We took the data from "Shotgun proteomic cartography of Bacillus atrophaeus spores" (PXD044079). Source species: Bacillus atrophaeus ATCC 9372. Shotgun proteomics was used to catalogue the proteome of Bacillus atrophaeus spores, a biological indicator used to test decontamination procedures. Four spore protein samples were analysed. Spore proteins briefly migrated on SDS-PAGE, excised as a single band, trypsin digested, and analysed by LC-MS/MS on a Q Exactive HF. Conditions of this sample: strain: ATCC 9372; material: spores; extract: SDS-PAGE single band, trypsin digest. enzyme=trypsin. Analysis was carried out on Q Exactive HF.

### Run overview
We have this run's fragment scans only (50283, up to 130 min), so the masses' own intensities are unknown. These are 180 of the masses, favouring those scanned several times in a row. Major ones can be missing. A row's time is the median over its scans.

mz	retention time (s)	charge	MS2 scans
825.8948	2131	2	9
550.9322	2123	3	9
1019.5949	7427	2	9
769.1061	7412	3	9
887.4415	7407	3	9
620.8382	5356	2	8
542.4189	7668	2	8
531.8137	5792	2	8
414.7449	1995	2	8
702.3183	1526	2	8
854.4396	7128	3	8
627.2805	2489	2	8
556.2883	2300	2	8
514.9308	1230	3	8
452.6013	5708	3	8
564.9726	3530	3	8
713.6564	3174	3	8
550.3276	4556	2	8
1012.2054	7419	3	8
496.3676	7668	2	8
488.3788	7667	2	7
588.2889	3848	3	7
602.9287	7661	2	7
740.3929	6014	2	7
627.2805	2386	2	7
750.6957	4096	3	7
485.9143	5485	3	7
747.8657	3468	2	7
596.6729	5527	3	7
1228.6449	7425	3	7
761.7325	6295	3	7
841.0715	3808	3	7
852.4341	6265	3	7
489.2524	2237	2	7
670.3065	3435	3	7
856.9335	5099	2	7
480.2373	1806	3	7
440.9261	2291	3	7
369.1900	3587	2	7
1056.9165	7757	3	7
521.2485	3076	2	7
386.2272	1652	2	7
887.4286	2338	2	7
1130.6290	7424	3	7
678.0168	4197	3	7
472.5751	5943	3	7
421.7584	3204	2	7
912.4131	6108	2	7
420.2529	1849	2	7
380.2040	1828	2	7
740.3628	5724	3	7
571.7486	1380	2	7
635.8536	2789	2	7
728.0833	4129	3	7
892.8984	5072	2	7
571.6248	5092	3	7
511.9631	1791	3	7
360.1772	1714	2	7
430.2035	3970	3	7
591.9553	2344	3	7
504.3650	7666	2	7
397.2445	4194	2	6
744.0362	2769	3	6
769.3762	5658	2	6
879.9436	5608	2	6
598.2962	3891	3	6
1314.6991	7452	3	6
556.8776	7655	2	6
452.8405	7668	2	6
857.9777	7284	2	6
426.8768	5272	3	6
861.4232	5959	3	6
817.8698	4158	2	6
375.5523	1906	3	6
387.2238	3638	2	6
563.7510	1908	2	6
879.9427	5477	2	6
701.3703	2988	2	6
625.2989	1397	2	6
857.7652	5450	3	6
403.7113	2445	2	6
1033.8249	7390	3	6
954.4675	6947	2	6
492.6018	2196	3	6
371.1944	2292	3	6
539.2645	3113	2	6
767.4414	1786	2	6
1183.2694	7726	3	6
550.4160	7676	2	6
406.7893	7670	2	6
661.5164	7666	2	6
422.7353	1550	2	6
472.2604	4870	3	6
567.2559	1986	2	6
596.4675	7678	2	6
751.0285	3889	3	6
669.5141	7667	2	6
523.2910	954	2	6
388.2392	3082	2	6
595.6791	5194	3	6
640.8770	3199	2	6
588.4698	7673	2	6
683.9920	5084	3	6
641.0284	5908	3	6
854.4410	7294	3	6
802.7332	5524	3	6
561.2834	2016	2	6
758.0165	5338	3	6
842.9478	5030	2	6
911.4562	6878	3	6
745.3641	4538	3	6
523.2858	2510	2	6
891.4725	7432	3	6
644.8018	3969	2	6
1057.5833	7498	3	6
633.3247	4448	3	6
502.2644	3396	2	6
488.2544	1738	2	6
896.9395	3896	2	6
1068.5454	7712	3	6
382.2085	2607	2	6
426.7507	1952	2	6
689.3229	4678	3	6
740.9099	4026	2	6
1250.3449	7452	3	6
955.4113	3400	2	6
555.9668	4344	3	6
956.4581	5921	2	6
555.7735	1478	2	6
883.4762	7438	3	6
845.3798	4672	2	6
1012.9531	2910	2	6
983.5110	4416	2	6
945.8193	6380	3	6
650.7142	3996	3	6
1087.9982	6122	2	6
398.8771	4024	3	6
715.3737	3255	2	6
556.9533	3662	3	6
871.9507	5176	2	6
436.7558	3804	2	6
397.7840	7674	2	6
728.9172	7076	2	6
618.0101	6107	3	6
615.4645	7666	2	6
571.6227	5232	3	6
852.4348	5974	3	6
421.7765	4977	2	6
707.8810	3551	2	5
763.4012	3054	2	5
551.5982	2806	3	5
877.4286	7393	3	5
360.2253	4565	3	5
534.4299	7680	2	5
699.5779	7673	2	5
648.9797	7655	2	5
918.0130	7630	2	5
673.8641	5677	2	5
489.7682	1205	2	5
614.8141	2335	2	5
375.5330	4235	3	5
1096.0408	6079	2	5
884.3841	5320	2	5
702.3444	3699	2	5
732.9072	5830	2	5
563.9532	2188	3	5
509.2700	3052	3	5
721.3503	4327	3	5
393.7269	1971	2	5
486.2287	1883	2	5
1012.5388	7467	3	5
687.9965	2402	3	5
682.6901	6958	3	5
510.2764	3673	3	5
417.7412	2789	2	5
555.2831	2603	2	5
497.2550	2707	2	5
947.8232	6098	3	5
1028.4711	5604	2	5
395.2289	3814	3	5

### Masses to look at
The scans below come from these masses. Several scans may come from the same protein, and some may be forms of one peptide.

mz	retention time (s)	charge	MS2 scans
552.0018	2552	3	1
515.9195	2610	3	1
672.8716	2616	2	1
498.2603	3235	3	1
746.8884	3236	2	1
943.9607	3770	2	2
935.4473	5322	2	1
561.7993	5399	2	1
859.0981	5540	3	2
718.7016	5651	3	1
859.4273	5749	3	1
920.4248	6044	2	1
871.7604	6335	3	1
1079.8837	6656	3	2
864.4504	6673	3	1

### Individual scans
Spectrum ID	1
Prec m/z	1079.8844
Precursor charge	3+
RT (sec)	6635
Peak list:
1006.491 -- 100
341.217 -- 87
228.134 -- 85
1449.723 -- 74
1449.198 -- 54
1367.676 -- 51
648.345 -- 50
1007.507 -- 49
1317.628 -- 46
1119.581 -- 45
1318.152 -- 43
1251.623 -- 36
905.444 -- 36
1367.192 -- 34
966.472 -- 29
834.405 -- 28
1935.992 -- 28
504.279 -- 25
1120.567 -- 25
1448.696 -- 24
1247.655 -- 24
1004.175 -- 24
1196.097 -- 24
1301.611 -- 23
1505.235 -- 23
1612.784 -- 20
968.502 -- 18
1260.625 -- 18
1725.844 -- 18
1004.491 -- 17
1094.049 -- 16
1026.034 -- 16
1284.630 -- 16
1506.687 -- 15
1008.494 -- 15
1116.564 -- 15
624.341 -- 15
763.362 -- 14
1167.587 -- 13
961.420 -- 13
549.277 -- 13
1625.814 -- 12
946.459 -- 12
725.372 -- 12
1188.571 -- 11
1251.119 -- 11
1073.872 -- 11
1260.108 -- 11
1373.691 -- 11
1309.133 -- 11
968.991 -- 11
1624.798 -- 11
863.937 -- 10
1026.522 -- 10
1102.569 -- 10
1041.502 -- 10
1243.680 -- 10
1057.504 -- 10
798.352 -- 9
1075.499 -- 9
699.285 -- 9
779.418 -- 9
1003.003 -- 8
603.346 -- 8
Proposed sequence: NILYVDQ[Deamidated]GFHNPLLYSDKITAADVSWTR [65%] or NILYVDQGFHNPLLYSDKITAADVSWTR as its M+1 isotope [25%]
Deamidation and a 13C precursor both add about 1 Da.
Matched peaks (best match): [(228.134, "b2"), (341.217, "b3"), (504.279, "b4"), (549.277, "y4"), (603.346, "b5"), (624.341, "y11 2+"), (648.345, "y5"), (725.372, "y13 2+"), (763.362, "y6"), (834.405, "y7"), (905.444, "y8"), (966.472, "y25 3+"), (968.502, "y17 2+"), (1006.491, "y9"), (1073.872, "precursor-H2O 3+"), (1094.049, "y19 2+"), (1102.569, "y10-NH3"), (1116.564, "b19 2+"), (1119.581, "y10"), (1167.587, "y20 2+"), (1188.571, "b10"), (1196.097, "y21 2+"), (1247.655, "y11"), (1251.623, "y22-H2O 2+"), (1260.625, "y22 2+"), (1309.133, "y23-H2O 2+"), (1318.152, "y23 2+"), (1367.676, "y24 2+"), (1449.198, "y25 2+"), (1449.723, "y13"), (1612.784, "y14"), (1625.814, "b14"), (1725.844, "y15"), (1935.992, "y17")]

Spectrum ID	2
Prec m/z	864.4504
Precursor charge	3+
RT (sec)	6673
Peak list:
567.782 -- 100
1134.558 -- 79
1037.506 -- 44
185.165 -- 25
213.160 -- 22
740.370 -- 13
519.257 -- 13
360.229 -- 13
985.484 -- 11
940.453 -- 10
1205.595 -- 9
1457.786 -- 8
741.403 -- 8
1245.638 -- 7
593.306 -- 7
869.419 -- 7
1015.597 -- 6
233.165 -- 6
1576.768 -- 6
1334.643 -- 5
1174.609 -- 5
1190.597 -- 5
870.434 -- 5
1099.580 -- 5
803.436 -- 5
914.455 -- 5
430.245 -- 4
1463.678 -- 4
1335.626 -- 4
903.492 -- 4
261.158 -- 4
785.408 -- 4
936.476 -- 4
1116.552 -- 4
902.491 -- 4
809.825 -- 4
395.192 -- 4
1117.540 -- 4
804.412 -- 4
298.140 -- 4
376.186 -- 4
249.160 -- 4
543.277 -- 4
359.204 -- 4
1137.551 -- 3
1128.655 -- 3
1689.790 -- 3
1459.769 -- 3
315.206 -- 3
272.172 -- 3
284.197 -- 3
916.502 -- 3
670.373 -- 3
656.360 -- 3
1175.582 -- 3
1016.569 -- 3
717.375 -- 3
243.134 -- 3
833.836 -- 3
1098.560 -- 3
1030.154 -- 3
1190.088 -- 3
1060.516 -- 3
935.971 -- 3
Proposed sequence: IVFIDEGKILEEAPPAEFYASPR [99%]
Matched peaks: [(185.165, "a2"), (213.160, "b2"), (233.165, "int(FI-CO)"), (243.134, "int(LE)"), (261.158, "int(FI)"), (272.172, "y2"), (298.140, "int(EAP)"), (359.204, "y3"), (360.229, "b3"), (376.186, "int(FID)"), (395.192, "int(EAPP)"), (430.245, "y4"), (519.257, "y9 2+"), (567.782, "y10 2+"), (593.306, "y5"), (717.375, "b6"), (740.370, "y6"), (869.419, "y7"), (902.491, "b8"), (903.492, "b8 isotope"), (940.453, "y8"), (1015.597, "b9"), (1037.506, "y9"), (1116.552, "y20 2+"), (1117.540, "y10-NH3"), (1128.655, "b10"), (1134.558, "y10"), (1190.088, "y21 2+"), (1190.597, "y21 2+ isotope"), (1205.595, "y11"), (1334.643, "y12"), (1457.786, "b13"), (1463.678, "y13"), (1576.768, "y14")]

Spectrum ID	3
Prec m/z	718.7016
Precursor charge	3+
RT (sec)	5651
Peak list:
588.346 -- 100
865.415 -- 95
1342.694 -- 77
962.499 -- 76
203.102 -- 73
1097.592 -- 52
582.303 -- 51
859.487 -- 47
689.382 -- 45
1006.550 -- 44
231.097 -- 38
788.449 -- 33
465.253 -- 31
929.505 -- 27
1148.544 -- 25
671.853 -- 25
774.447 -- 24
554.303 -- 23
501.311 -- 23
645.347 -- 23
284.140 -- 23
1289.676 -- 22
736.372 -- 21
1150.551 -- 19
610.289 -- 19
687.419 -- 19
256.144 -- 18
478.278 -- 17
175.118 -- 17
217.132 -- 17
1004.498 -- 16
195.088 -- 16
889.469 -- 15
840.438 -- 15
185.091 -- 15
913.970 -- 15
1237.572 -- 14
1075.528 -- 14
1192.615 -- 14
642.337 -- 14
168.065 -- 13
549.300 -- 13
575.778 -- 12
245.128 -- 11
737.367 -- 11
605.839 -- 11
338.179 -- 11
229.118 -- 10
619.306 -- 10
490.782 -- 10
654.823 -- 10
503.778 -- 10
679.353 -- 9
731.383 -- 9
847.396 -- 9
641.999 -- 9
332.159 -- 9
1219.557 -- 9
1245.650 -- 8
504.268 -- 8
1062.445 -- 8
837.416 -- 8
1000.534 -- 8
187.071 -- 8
Proposed sequence: HGLGIGGSGEPWFAVGKDLEK [99%]
Matched peaks: [(195.088, "b2"), (478.278, "b5"), (503.778, "y9 2+"), (504.268, "y4"), (645.347, "y11 2+"), (679.353, "b8"), (689.382, "y6"), (736.372, "b9"), (788.449, "y7"), (837.416, "a10"), (847.396, "b10-H2O"), (859.487, "y8"), (865.415, "b10"), (1004.498, "b20 2+"), (1006.550, "y9"), (1148.544, "b12"), (1289.676, "y11")]

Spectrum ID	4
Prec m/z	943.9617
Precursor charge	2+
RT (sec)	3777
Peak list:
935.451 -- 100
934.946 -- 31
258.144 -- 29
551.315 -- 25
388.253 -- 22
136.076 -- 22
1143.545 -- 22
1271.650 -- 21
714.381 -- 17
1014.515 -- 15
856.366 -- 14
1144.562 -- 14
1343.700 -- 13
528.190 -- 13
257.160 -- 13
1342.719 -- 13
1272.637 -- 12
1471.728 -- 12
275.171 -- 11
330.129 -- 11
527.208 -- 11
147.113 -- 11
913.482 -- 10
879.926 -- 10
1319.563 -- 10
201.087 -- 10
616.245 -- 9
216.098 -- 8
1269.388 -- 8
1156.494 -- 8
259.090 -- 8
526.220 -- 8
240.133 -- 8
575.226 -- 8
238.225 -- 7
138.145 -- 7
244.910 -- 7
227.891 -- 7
Proposed sequence: QSAEEAKETAQYYLQK [99%]
Matched peaks: [(136.076, "Imm-Y"), (147.113, "y1"), (201.087, "int(AE)"), (216.098, "b2"), (257.160, "y2-H2O"), (258.144, "y2-NH3"), (259.090, "int(EE)"), (275.171, "y2"), (330.129, "int(AEE)"), (388.253, "y3"), (527.208, "b5-H2O"), (528.190, "b5-NH3"), (551.315, "y4"), (616.245, "b6"), (714.381, "y5"), (856.366, "b8-NH3"), (879.926, "y15 2+"), (913.482, "y7"), (934.946, "precursor-H2O 2+"), (935.451, "precursor-NH3 2+"), (1014.515, "y8"), (1143.545, "y9"), (1156.494, "b11-NH3"), (1271.650, "y10"), (1319.563, "b12-NH3"), (1342.719, "y11"), (1471.728, "y12")]

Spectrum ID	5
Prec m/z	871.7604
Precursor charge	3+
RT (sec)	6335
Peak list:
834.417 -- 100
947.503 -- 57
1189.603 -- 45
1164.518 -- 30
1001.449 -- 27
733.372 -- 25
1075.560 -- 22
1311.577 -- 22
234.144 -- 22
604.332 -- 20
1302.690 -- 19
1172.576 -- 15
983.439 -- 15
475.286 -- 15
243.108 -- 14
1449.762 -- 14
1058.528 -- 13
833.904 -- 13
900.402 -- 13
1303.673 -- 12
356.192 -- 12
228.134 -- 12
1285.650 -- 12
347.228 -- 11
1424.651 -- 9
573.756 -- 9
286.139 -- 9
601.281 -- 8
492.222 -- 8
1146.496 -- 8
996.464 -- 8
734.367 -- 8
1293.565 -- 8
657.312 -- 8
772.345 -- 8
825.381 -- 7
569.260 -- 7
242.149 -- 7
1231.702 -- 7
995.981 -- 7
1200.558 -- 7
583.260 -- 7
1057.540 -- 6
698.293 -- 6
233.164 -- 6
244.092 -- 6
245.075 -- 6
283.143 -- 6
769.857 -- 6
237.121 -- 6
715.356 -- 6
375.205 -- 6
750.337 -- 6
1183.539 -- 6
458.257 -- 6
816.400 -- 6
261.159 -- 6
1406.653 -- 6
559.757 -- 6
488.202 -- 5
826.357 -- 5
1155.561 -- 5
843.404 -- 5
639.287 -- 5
Proposed sequence: GLDENKDQTYFLNQLTEEQLSK [99%]
Matched peaks: [(228.134, "int(LN)"), (233.164, "int(FL-CO)"), (234.144, "y2"), (242.149, "int(QL)"), (243.108, "int(NQ)"), (244.092, "int(EN)"), (245.075, "int(DE)"), (261.159, "int(FL)"), (286.139, "b3"), (347.228, "y3"), (356.192, "int(LNQ)"), (375.205, "int(FLN)"), (458.257, "y4-NH3"), (475.286, "y4"), (492.222, "b9-H2O 2+"), (573.756, "b10-H2O 2+"), (604.332, "y5"), (657.312, "b6"), (715.356, "y6-H2O"), (733.372, "y6"), (769.857, "b13 2+"), (772.345, "b7"), (816.400, "y7-H2O"), (825.381, "b14-NH3 2+"), (834.417, "y7"), (900.402, "b8"), (947.503, "y8"), (983.439, "b9-H2O"), (996.464, "b17-H2O 2+"), (1001.449, "b9"), (1057.540, "y9-H2O"), (1058.528, "y9-NH3"), (1075.560, "y9"), (1146.496, "b10-H2O"), (1155.561, "y19-H2O 2+"), (1164.518, "b10"), (1172.576, "y10-NH3"), (1189.603, "y10"), (1285.650, "y11-NH3"), (1293.565, "b11-H2O"), (1302.690, "y11"), (1311.577, "b11"), (1406.653, "b12-H2O"), (1424.651, "b12"), (1449.762, "y12")]

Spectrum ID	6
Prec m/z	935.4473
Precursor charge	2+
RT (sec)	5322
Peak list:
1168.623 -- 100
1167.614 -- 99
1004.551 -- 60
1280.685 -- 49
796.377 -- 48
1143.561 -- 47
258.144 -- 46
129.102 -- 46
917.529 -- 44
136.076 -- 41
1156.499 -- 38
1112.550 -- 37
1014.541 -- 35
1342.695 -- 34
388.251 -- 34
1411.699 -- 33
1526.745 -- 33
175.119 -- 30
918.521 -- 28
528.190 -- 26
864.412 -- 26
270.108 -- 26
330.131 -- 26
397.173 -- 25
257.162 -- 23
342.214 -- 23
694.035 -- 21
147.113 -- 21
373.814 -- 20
Against scan 4, this peptide measures about 17.03 Da lighter. The peaks in common include scan 4's y1, y3, y9 and y11.
Proposed sequence: [Gln->pyro-Glu]-QSAEEAKETAQYYLQK [90%]
Matched peaks: [(129.102, "y1-H2O"), (136.076, "Imm-Y"), (147.113, "y1"), (258.144, "y2-NH3"), (270.108, "b3"), (388.251, "y3"), (528.190, "b5"), (1014.541, "y8"), (1143.561, "y9"), (1156.499, "b11"), (1342.695, "y11")]

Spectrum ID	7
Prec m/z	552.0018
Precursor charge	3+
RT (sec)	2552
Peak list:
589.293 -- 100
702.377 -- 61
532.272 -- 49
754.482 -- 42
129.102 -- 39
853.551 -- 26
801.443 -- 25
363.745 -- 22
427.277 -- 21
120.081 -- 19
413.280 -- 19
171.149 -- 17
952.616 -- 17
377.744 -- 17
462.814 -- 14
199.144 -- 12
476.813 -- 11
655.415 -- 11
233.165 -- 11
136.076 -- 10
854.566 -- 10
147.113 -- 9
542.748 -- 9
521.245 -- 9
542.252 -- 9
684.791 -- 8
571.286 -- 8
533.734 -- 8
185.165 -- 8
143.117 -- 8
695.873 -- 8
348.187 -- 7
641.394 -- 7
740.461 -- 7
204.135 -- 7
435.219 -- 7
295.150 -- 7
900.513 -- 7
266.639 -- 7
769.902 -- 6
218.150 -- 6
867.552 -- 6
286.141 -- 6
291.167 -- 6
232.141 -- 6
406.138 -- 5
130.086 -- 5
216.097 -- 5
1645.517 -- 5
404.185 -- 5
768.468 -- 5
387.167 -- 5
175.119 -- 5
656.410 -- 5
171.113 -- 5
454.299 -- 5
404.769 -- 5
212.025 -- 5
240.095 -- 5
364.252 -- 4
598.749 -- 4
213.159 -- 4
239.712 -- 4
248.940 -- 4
Proposed sequence: IKKGEVVVVIGPSGSGK [99%]
Matched peaks: [(129.102, "y1-H2O"), (130.086, "y1-NH3"), (143.117, "int(IG-CO)"), (147.113, "y1"), (171.113, "int(IG)"), (171.149, "int(VV-CO)"), (185.165, "int(VI-CO)"), (199.144, "int(VV)"), (204.135, "y2"), (213.159, "int(VI)"), (266.639, "y6 2+"), (286.141, "int(GEV)"), (291.167, "y3"), (295.150, "y7 2+"), (348.187, "y4"), (377.744, "b7 2+"), (427.277, "b8 2+"), (435.219, "y5"), (476.813, "b9 2+"), (532.272, "y6"), (571.286, "y7-H2O"), (589.293, "y7"), (655.415, "b6"), (702.377, "y8"), (754.482, "b7"), (801.443, "y9"), (853.551, "b8"), (900.513, "y10"), (952.616, "b9")]

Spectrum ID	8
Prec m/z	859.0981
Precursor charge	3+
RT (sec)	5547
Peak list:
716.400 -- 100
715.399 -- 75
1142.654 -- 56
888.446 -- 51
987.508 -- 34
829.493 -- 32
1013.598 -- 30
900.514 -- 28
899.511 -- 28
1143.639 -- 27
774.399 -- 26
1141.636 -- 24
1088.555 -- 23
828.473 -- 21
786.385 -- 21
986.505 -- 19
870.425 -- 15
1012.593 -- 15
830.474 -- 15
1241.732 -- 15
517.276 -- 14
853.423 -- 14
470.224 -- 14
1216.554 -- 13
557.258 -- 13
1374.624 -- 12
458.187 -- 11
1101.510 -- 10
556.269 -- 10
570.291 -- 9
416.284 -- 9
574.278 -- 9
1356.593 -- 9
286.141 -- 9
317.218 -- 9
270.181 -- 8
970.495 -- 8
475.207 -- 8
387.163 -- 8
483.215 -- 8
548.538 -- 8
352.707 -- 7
Proposed sequence: C[Carbamidomethyl]INRLESIDDGTLTVNGTVINDR [90%]
Matched peaks: [(387.163, "y3-NH3"), (517.276, "y4"), (774.399, "y7"), (786.385, "b6"), (853.423, "precursor-NH3 3+"), (870.425, "y8-H2O"), (888.446, "y8"), (970.495, "y9-NH3"), (986.505, "b8"), (987.508, "y9"), (1088.555, "y10"), (1101.510, "b9"), (1216.554, "b10"), (1356.593, "b12-H2O"), (1374.624, "b12")]
Likely also present: TTTGNVELAIPSDVAVK (2+), giving y3 317.218, y4 416.284, b6 574.278, y8 828.473, y9 899.511, y10 1012.593, y11 1141.636

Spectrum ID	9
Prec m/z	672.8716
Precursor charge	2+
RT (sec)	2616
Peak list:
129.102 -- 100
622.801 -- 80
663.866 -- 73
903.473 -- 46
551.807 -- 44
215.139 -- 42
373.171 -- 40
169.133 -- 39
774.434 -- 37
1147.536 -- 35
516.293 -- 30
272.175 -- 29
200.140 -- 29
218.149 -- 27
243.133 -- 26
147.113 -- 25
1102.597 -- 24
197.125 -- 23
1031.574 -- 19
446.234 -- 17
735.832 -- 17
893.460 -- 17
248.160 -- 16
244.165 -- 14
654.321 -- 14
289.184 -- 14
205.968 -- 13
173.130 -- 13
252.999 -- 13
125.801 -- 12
Proposed sequence: EIAKEAELATAAK [99%]
Matched peaks: [(129.102, "y1-H2O"), (147.113, "y1"), (200.140, "y2-H2O"), (215.139, "a2"), (218.149, "y2"), (243.133, "b2"), (289.184, "y3"), (516.293, "y10 2+"), (551.807, "y11 2+"), (663.866, "precursor-H2O 2+"), (774.434, "y8"), (903.473, "y9"), (1031.574, "y10"), (1102.597, "y11")]

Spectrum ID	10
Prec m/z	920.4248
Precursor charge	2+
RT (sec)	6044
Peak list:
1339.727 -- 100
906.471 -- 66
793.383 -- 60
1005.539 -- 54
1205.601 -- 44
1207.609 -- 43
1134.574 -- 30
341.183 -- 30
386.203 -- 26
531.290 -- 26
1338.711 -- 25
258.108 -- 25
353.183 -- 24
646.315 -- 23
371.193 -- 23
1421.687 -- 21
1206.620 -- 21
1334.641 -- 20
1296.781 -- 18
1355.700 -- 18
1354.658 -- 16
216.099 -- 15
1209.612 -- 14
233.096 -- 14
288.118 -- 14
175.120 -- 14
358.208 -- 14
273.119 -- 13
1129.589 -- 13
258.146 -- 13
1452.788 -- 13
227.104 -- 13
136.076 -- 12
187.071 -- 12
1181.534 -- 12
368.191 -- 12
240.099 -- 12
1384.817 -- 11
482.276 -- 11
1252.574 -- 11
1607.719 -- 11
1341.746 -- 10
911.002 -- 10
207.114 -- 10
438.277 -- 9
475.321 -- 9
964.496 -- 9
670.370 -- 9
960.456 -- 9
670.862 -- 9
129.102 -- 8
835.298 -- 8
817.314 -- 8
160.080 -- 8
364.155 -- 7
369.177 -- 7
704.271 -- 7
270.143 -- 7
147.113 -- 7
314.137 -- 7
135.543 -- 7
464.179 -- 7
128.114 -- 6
Proposed sequence: MTGESEAEVIFDEQVR [99%]
Matched peaks: [(175.120, "y1"), (233.096, "b2"), (288.118, "int(TGE)"), (531.290, "y4"), (646.315, "y5"), (793.383, "y6"), (817.314, "b8-H2O"), (835.298, "b8"), (906.471, "y7"), (1005.539, "y8"), (1134.574, "y9"), (1205.601, "y10"), (1334.641, "y11"), (1421.687, "y12")]

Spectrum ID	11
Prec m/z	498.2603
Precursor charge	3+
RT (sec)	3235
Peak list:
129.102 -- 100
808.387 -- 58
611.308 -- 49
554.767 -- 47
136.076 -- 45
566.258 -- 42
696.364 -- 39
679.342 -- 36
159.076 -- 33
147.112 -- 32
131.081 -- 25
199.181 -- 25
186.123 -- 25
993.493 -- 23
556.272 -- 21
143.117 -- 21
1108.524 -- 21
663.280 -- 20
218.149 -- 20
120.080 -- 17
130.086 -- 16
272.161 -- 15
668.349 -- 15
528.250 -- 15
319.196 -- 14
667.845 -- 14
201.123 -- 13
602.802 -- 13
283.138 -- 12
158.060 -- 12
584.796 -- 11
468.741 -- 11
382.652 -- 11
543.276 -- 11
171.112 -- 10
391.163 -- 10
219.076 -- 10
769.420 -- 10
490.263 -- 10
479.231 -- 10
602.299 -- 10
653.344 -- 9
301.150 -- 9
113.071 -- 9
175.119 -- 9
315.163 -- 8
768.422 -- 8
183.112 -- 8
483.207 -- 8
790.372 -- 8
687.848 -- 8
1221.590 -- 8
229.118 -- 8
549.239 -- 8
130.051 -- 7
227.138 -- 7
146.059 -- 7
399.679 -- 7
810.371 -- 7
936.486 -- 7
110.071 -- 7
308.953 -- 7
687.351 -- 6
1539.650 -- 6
Proposed sequence: TGILDGKEISC[Carbamidomethyl]TAK [99%]
Matched peaks: [(129.102, "y1-H2O"), (130.086, "y1-NH3"), (131.081, "a2"), (143.117, "int(GI-CO)"), (147.112, "y1"), (159.076, "b2"), (171.112, "int(GI)"), (186.123, "int(GK)"), (201.123, "y2-NH3"), (218.149, "y2"), (229.118, "int(LD)"), (272.161, "b3"), (301.150, "int(DGK)"), (315.163, "int(GKE)"), (319.196, "y3"), (468.741, "y8 2+"), (479.231, "y4"), (549.239, "y5-NH3"), (554.767, "y10 2+"), (566.258, "y5"), (602.299, "y11-H2O 2+"), (602.802, "y11-NH3 2+"), (611.308, "y11 2+"), (667.845, "y12 2+"), (668.349, "b7-NH3"), (679.342, "y6"), (687.351, "y13-H2O 2+"), (687.848, "y13-NH3 2+"), (696.364, "y13 2+"), (790.372, "y7-H2O"), (808.387, "y7"), (936.486, "y8"), (993.493, "y9"), (1108.524, "y10")]

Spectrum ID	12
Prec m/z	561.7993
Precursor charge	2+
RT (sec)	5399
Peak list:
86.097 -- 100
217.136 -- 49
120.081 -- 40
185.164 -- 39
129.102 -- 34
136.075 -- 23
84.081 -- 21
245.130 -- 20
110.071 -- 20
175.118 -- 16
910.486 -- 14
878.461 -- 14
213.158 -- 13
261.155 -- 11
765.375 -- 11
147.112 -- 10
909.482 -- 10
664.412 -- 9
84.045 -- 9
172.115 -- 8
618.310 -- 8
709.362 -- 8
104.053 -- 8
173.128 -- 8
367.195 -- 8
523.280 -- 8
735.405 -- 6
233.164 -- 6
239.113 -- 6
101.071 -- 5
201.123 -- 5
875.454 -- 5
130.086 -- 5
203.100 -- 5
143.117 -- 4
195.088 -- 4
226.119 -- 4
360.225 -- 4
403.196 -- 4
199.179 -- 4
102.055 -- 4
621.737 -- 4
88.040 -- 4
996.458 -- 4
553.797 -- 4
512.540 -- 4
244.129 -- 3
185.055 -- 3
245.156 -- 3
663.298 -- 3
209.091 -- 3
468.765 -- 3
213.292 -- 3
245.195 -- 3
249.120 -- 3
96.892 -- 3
Proposed sequence: MILFEEVNK [99%]
Matched peaks: [(84.045, "Imm-E-H2O"), (84.081, "Imm-K-NH3"), (86.097, "Imm-L/I"), (102.055, "Imm-E"), (104.053, "Imm-M"), (120.081, "Imm-F"), (129.102, "y1-H2O"), (130.086, "y1-NH3"), (147.112, "y1"), (217.136, "a2"), (244.129, "y2-NH3"), (245.130, "b2"), (261.155, "y2"), (360.225, "y3"), (618.310, "y5"), (765.375, "y6"), (878.461, "y7")]

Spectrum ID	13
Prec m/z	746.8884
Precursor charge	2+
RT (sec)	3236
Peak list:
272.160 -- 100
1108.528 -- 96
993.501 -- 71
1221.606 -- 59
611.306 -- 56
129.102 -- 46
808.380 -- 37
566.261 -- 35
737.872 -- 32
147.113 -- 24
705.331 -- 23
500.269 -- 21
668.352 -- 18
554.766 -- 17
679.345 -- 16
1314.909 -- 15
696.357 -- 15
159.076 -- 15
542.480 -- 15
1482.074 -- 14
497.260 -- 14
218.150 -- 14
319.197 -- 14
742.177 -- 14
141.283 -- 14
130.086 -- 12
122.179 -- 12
Same neutral mass as scan 11, in a different charge state and at about the same time. Shared peaks include that scan's y5, y6, y7, y9, y10, y10 2+, y11 2+ and y13 2+.
Proposed sequence: TGILDGKEISC[Carbamidomethyl]TAK [99%]
Matched peaks: [(129.102, "y1-H2O"), (130.086, "y1-NH3"), (147.113, "y1"), (159.076, "b2"), (218.150, "y2"), (272.160, "b3"), (319.197, "y3"), (497.260, "y9 2+"), (500.269, "b5"), (554.766, "y10 2+"), (566.261, "y5"), (611.306, "y11 2+"), (668.352, "b7-NH3"), (679.345, "y6"), (696.357, "y13 2+"), (737.872, "precursor-H2O 2+"), (808.380, "y7"), (993.501, "y9"), (1108.528, "y10"), (1221.606, "y11")]

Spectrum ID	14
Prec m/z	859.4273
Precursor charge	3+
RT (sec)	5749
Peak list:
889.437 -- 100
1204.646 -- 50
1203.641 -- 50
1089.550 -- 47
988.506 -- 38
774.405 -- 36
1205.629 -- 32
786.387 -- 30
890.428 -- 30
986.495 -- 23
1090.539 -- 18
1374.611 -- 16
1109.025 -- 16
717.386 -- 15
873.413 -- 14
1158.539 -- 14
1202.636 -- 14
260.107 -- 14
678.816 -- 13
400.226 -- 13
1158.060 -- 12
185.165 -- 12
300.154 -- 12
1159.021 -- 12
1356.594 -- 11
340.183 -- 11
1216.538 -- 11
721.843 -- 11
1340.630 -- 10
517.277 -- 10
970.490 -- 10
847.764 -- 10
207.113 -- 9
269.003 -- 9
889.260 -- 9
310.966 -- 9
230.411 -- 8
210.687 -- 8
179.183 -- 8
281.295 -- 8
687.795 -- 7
Relative to scan 8, the neutral mass is about 0.99 Da heavier. Shared peaks include that scan's b6, b8, b12, y4 and y7. Moved by the same mass: that scan's y8 to 889.437, y9 to 988.506, y10 to 1089.550.
Proposed sequence: C[Carbamidomethyl]INRLESIDDGTLTVN[Deamidated]GTVINDR [90%]
Matched peaks: [(517.277, "y4"), (678.816, "b12-H2O 2+"), (717.386, "y6"), (774.405, "y7"), (786.387, "b6"), (873.413, "b7"), (889.437, "y8"), (970.490, "y9-H2O"), (986.495, "b8"), (988.506, "y9"), (1089.550, "y10"), (1202.636, "y11"), (1356.594, "b12-H2O"), (1374.611, "b12")]

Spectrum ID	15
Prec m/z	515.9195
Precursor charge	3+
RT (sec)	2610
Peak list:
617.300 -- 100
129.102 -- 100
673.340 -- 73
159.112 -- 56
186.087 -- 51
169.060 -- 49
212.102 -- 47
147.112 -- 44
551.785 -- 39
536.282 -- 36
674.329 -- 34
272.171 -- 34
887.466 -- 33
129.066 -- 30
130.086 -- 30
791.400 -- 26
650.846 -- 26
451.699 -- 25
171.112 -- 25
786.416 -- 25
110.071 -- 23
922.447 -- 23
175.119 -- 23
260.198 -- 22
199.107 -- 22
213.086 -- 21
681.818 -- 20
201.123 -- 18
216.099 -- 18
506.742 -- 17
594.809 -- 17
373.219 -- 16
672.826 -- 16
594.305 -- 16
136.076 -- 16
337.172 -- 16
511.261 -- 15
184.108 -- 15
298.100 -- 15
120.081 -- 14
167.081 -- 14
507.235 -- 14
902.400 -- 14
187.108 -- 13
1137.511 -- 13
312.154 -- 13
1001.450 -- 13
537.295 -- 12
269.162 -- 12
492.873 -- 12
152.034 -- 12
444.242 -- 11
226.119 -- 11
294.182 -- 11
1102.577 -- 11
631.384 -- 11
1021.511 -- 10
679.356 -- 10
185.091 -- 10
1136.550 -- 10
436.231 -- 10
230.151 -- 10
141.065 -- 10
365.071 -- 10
Proposed sequence: TPNPDVMC[Carbamidomethyl]NKEIK [99%]
Matched peaks: [(129.102, "y1-H2O"), (130.086, "y1-NH3"), (147.112, "y1"), (171.112, "a2"), (199.107, "b2"), (260.198, "y2"), (312.154, "int(PDV)"), (511.261, "y8 2+"), (617.300, "y10 2+"), (631.384, "y5"), (674.329, "y11 2+"), (791.400, "y6"), (922.447, "y7"), (1021.511, "y8"), (1136.550, "y9")]

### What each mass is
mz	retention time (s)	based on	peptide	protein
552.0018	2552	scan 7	IKKGEVVVVIGPSGSGK	Glutamine ABC transporter (ATP-binding protein) (A0ABM5LZR0)
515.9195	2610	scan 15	TPNPDVMC[Carbamidomethyl]NKEIK	mnmA
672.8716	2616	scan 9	EIAKEAELATAAK	mnmA
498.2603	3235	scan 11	TGILDGKEISC[Carbamidomethyl]TAK	mnmA
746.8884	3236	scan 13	TGILDGKEISC[Carbamidomethyl]TAK	mnmA
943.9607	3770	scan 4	QSAEEAKETAQYYLQK	Glutamine ABC transporter (ATP-binding protein) (A0ABM5LZR0)
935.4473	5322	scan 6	[Gln->pyro-Glu]-QSAEEAKETAQYYLQK	Glutamine ABC transporter (ATP-binding protein) (A0ABM5LZR0)
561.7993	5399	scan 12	MILFEEVNK	Glutamine ABC transporter (ATP-binding protein) (A0ABM5LZR0)
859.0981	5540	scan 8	C[Carbamidomethyl]INRLESIDDGTLTVNGTVINDR	Glutamine ABC transporter (ATP-binding protein) (A0ABM5LZR0)
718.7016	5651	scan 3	HGLGIGGSGEPWFAVGKDLEK	mnmA
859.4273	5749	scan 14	C[Carbamidomethyl]INRLESIDDGTLTVN[Deamidated]GTVINDR	Glutamine ABC transporter (ATP-binding protein) (A0ABM5LZR0)
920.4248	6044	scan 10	MTGESEAEVIFDEQVR	mnmA
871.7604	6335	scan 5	GLDENKDQTYFLNQLTEEQLSK	mnmA
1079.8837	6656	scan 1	NILYVDQ[Deamidated]GFHNPLLYSDKITAADVSWTR (uncertain)	mnmA
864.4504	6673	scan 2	IVFIDEGKILEEAPPAEFYASPR	Glutamine ABC transporter (ATP-binding protein) (A0ABM5LZR0)

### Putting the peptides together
- Scans 1, 3, 5, 9, 10, 11, 13 and 15: 7 peptides of tRNA-specific 2-thiouridylase MnmA (mnmA, A0ABM5LZ82). These scans cover residues 97-109, 145-166, 181-193, 245-307 and 321-336 of its 371 residues.
- Scans 2, 4, 6, 7, 8, 12 and 14: 5 peptides of Glutamine ABC transporter (ATP-binding protein) (BATR1942_11430, A0ABM5LZR0). These scans cover residues 1-9, 24-40, 46-68, 108-123 and 206-228 of its 242 residues.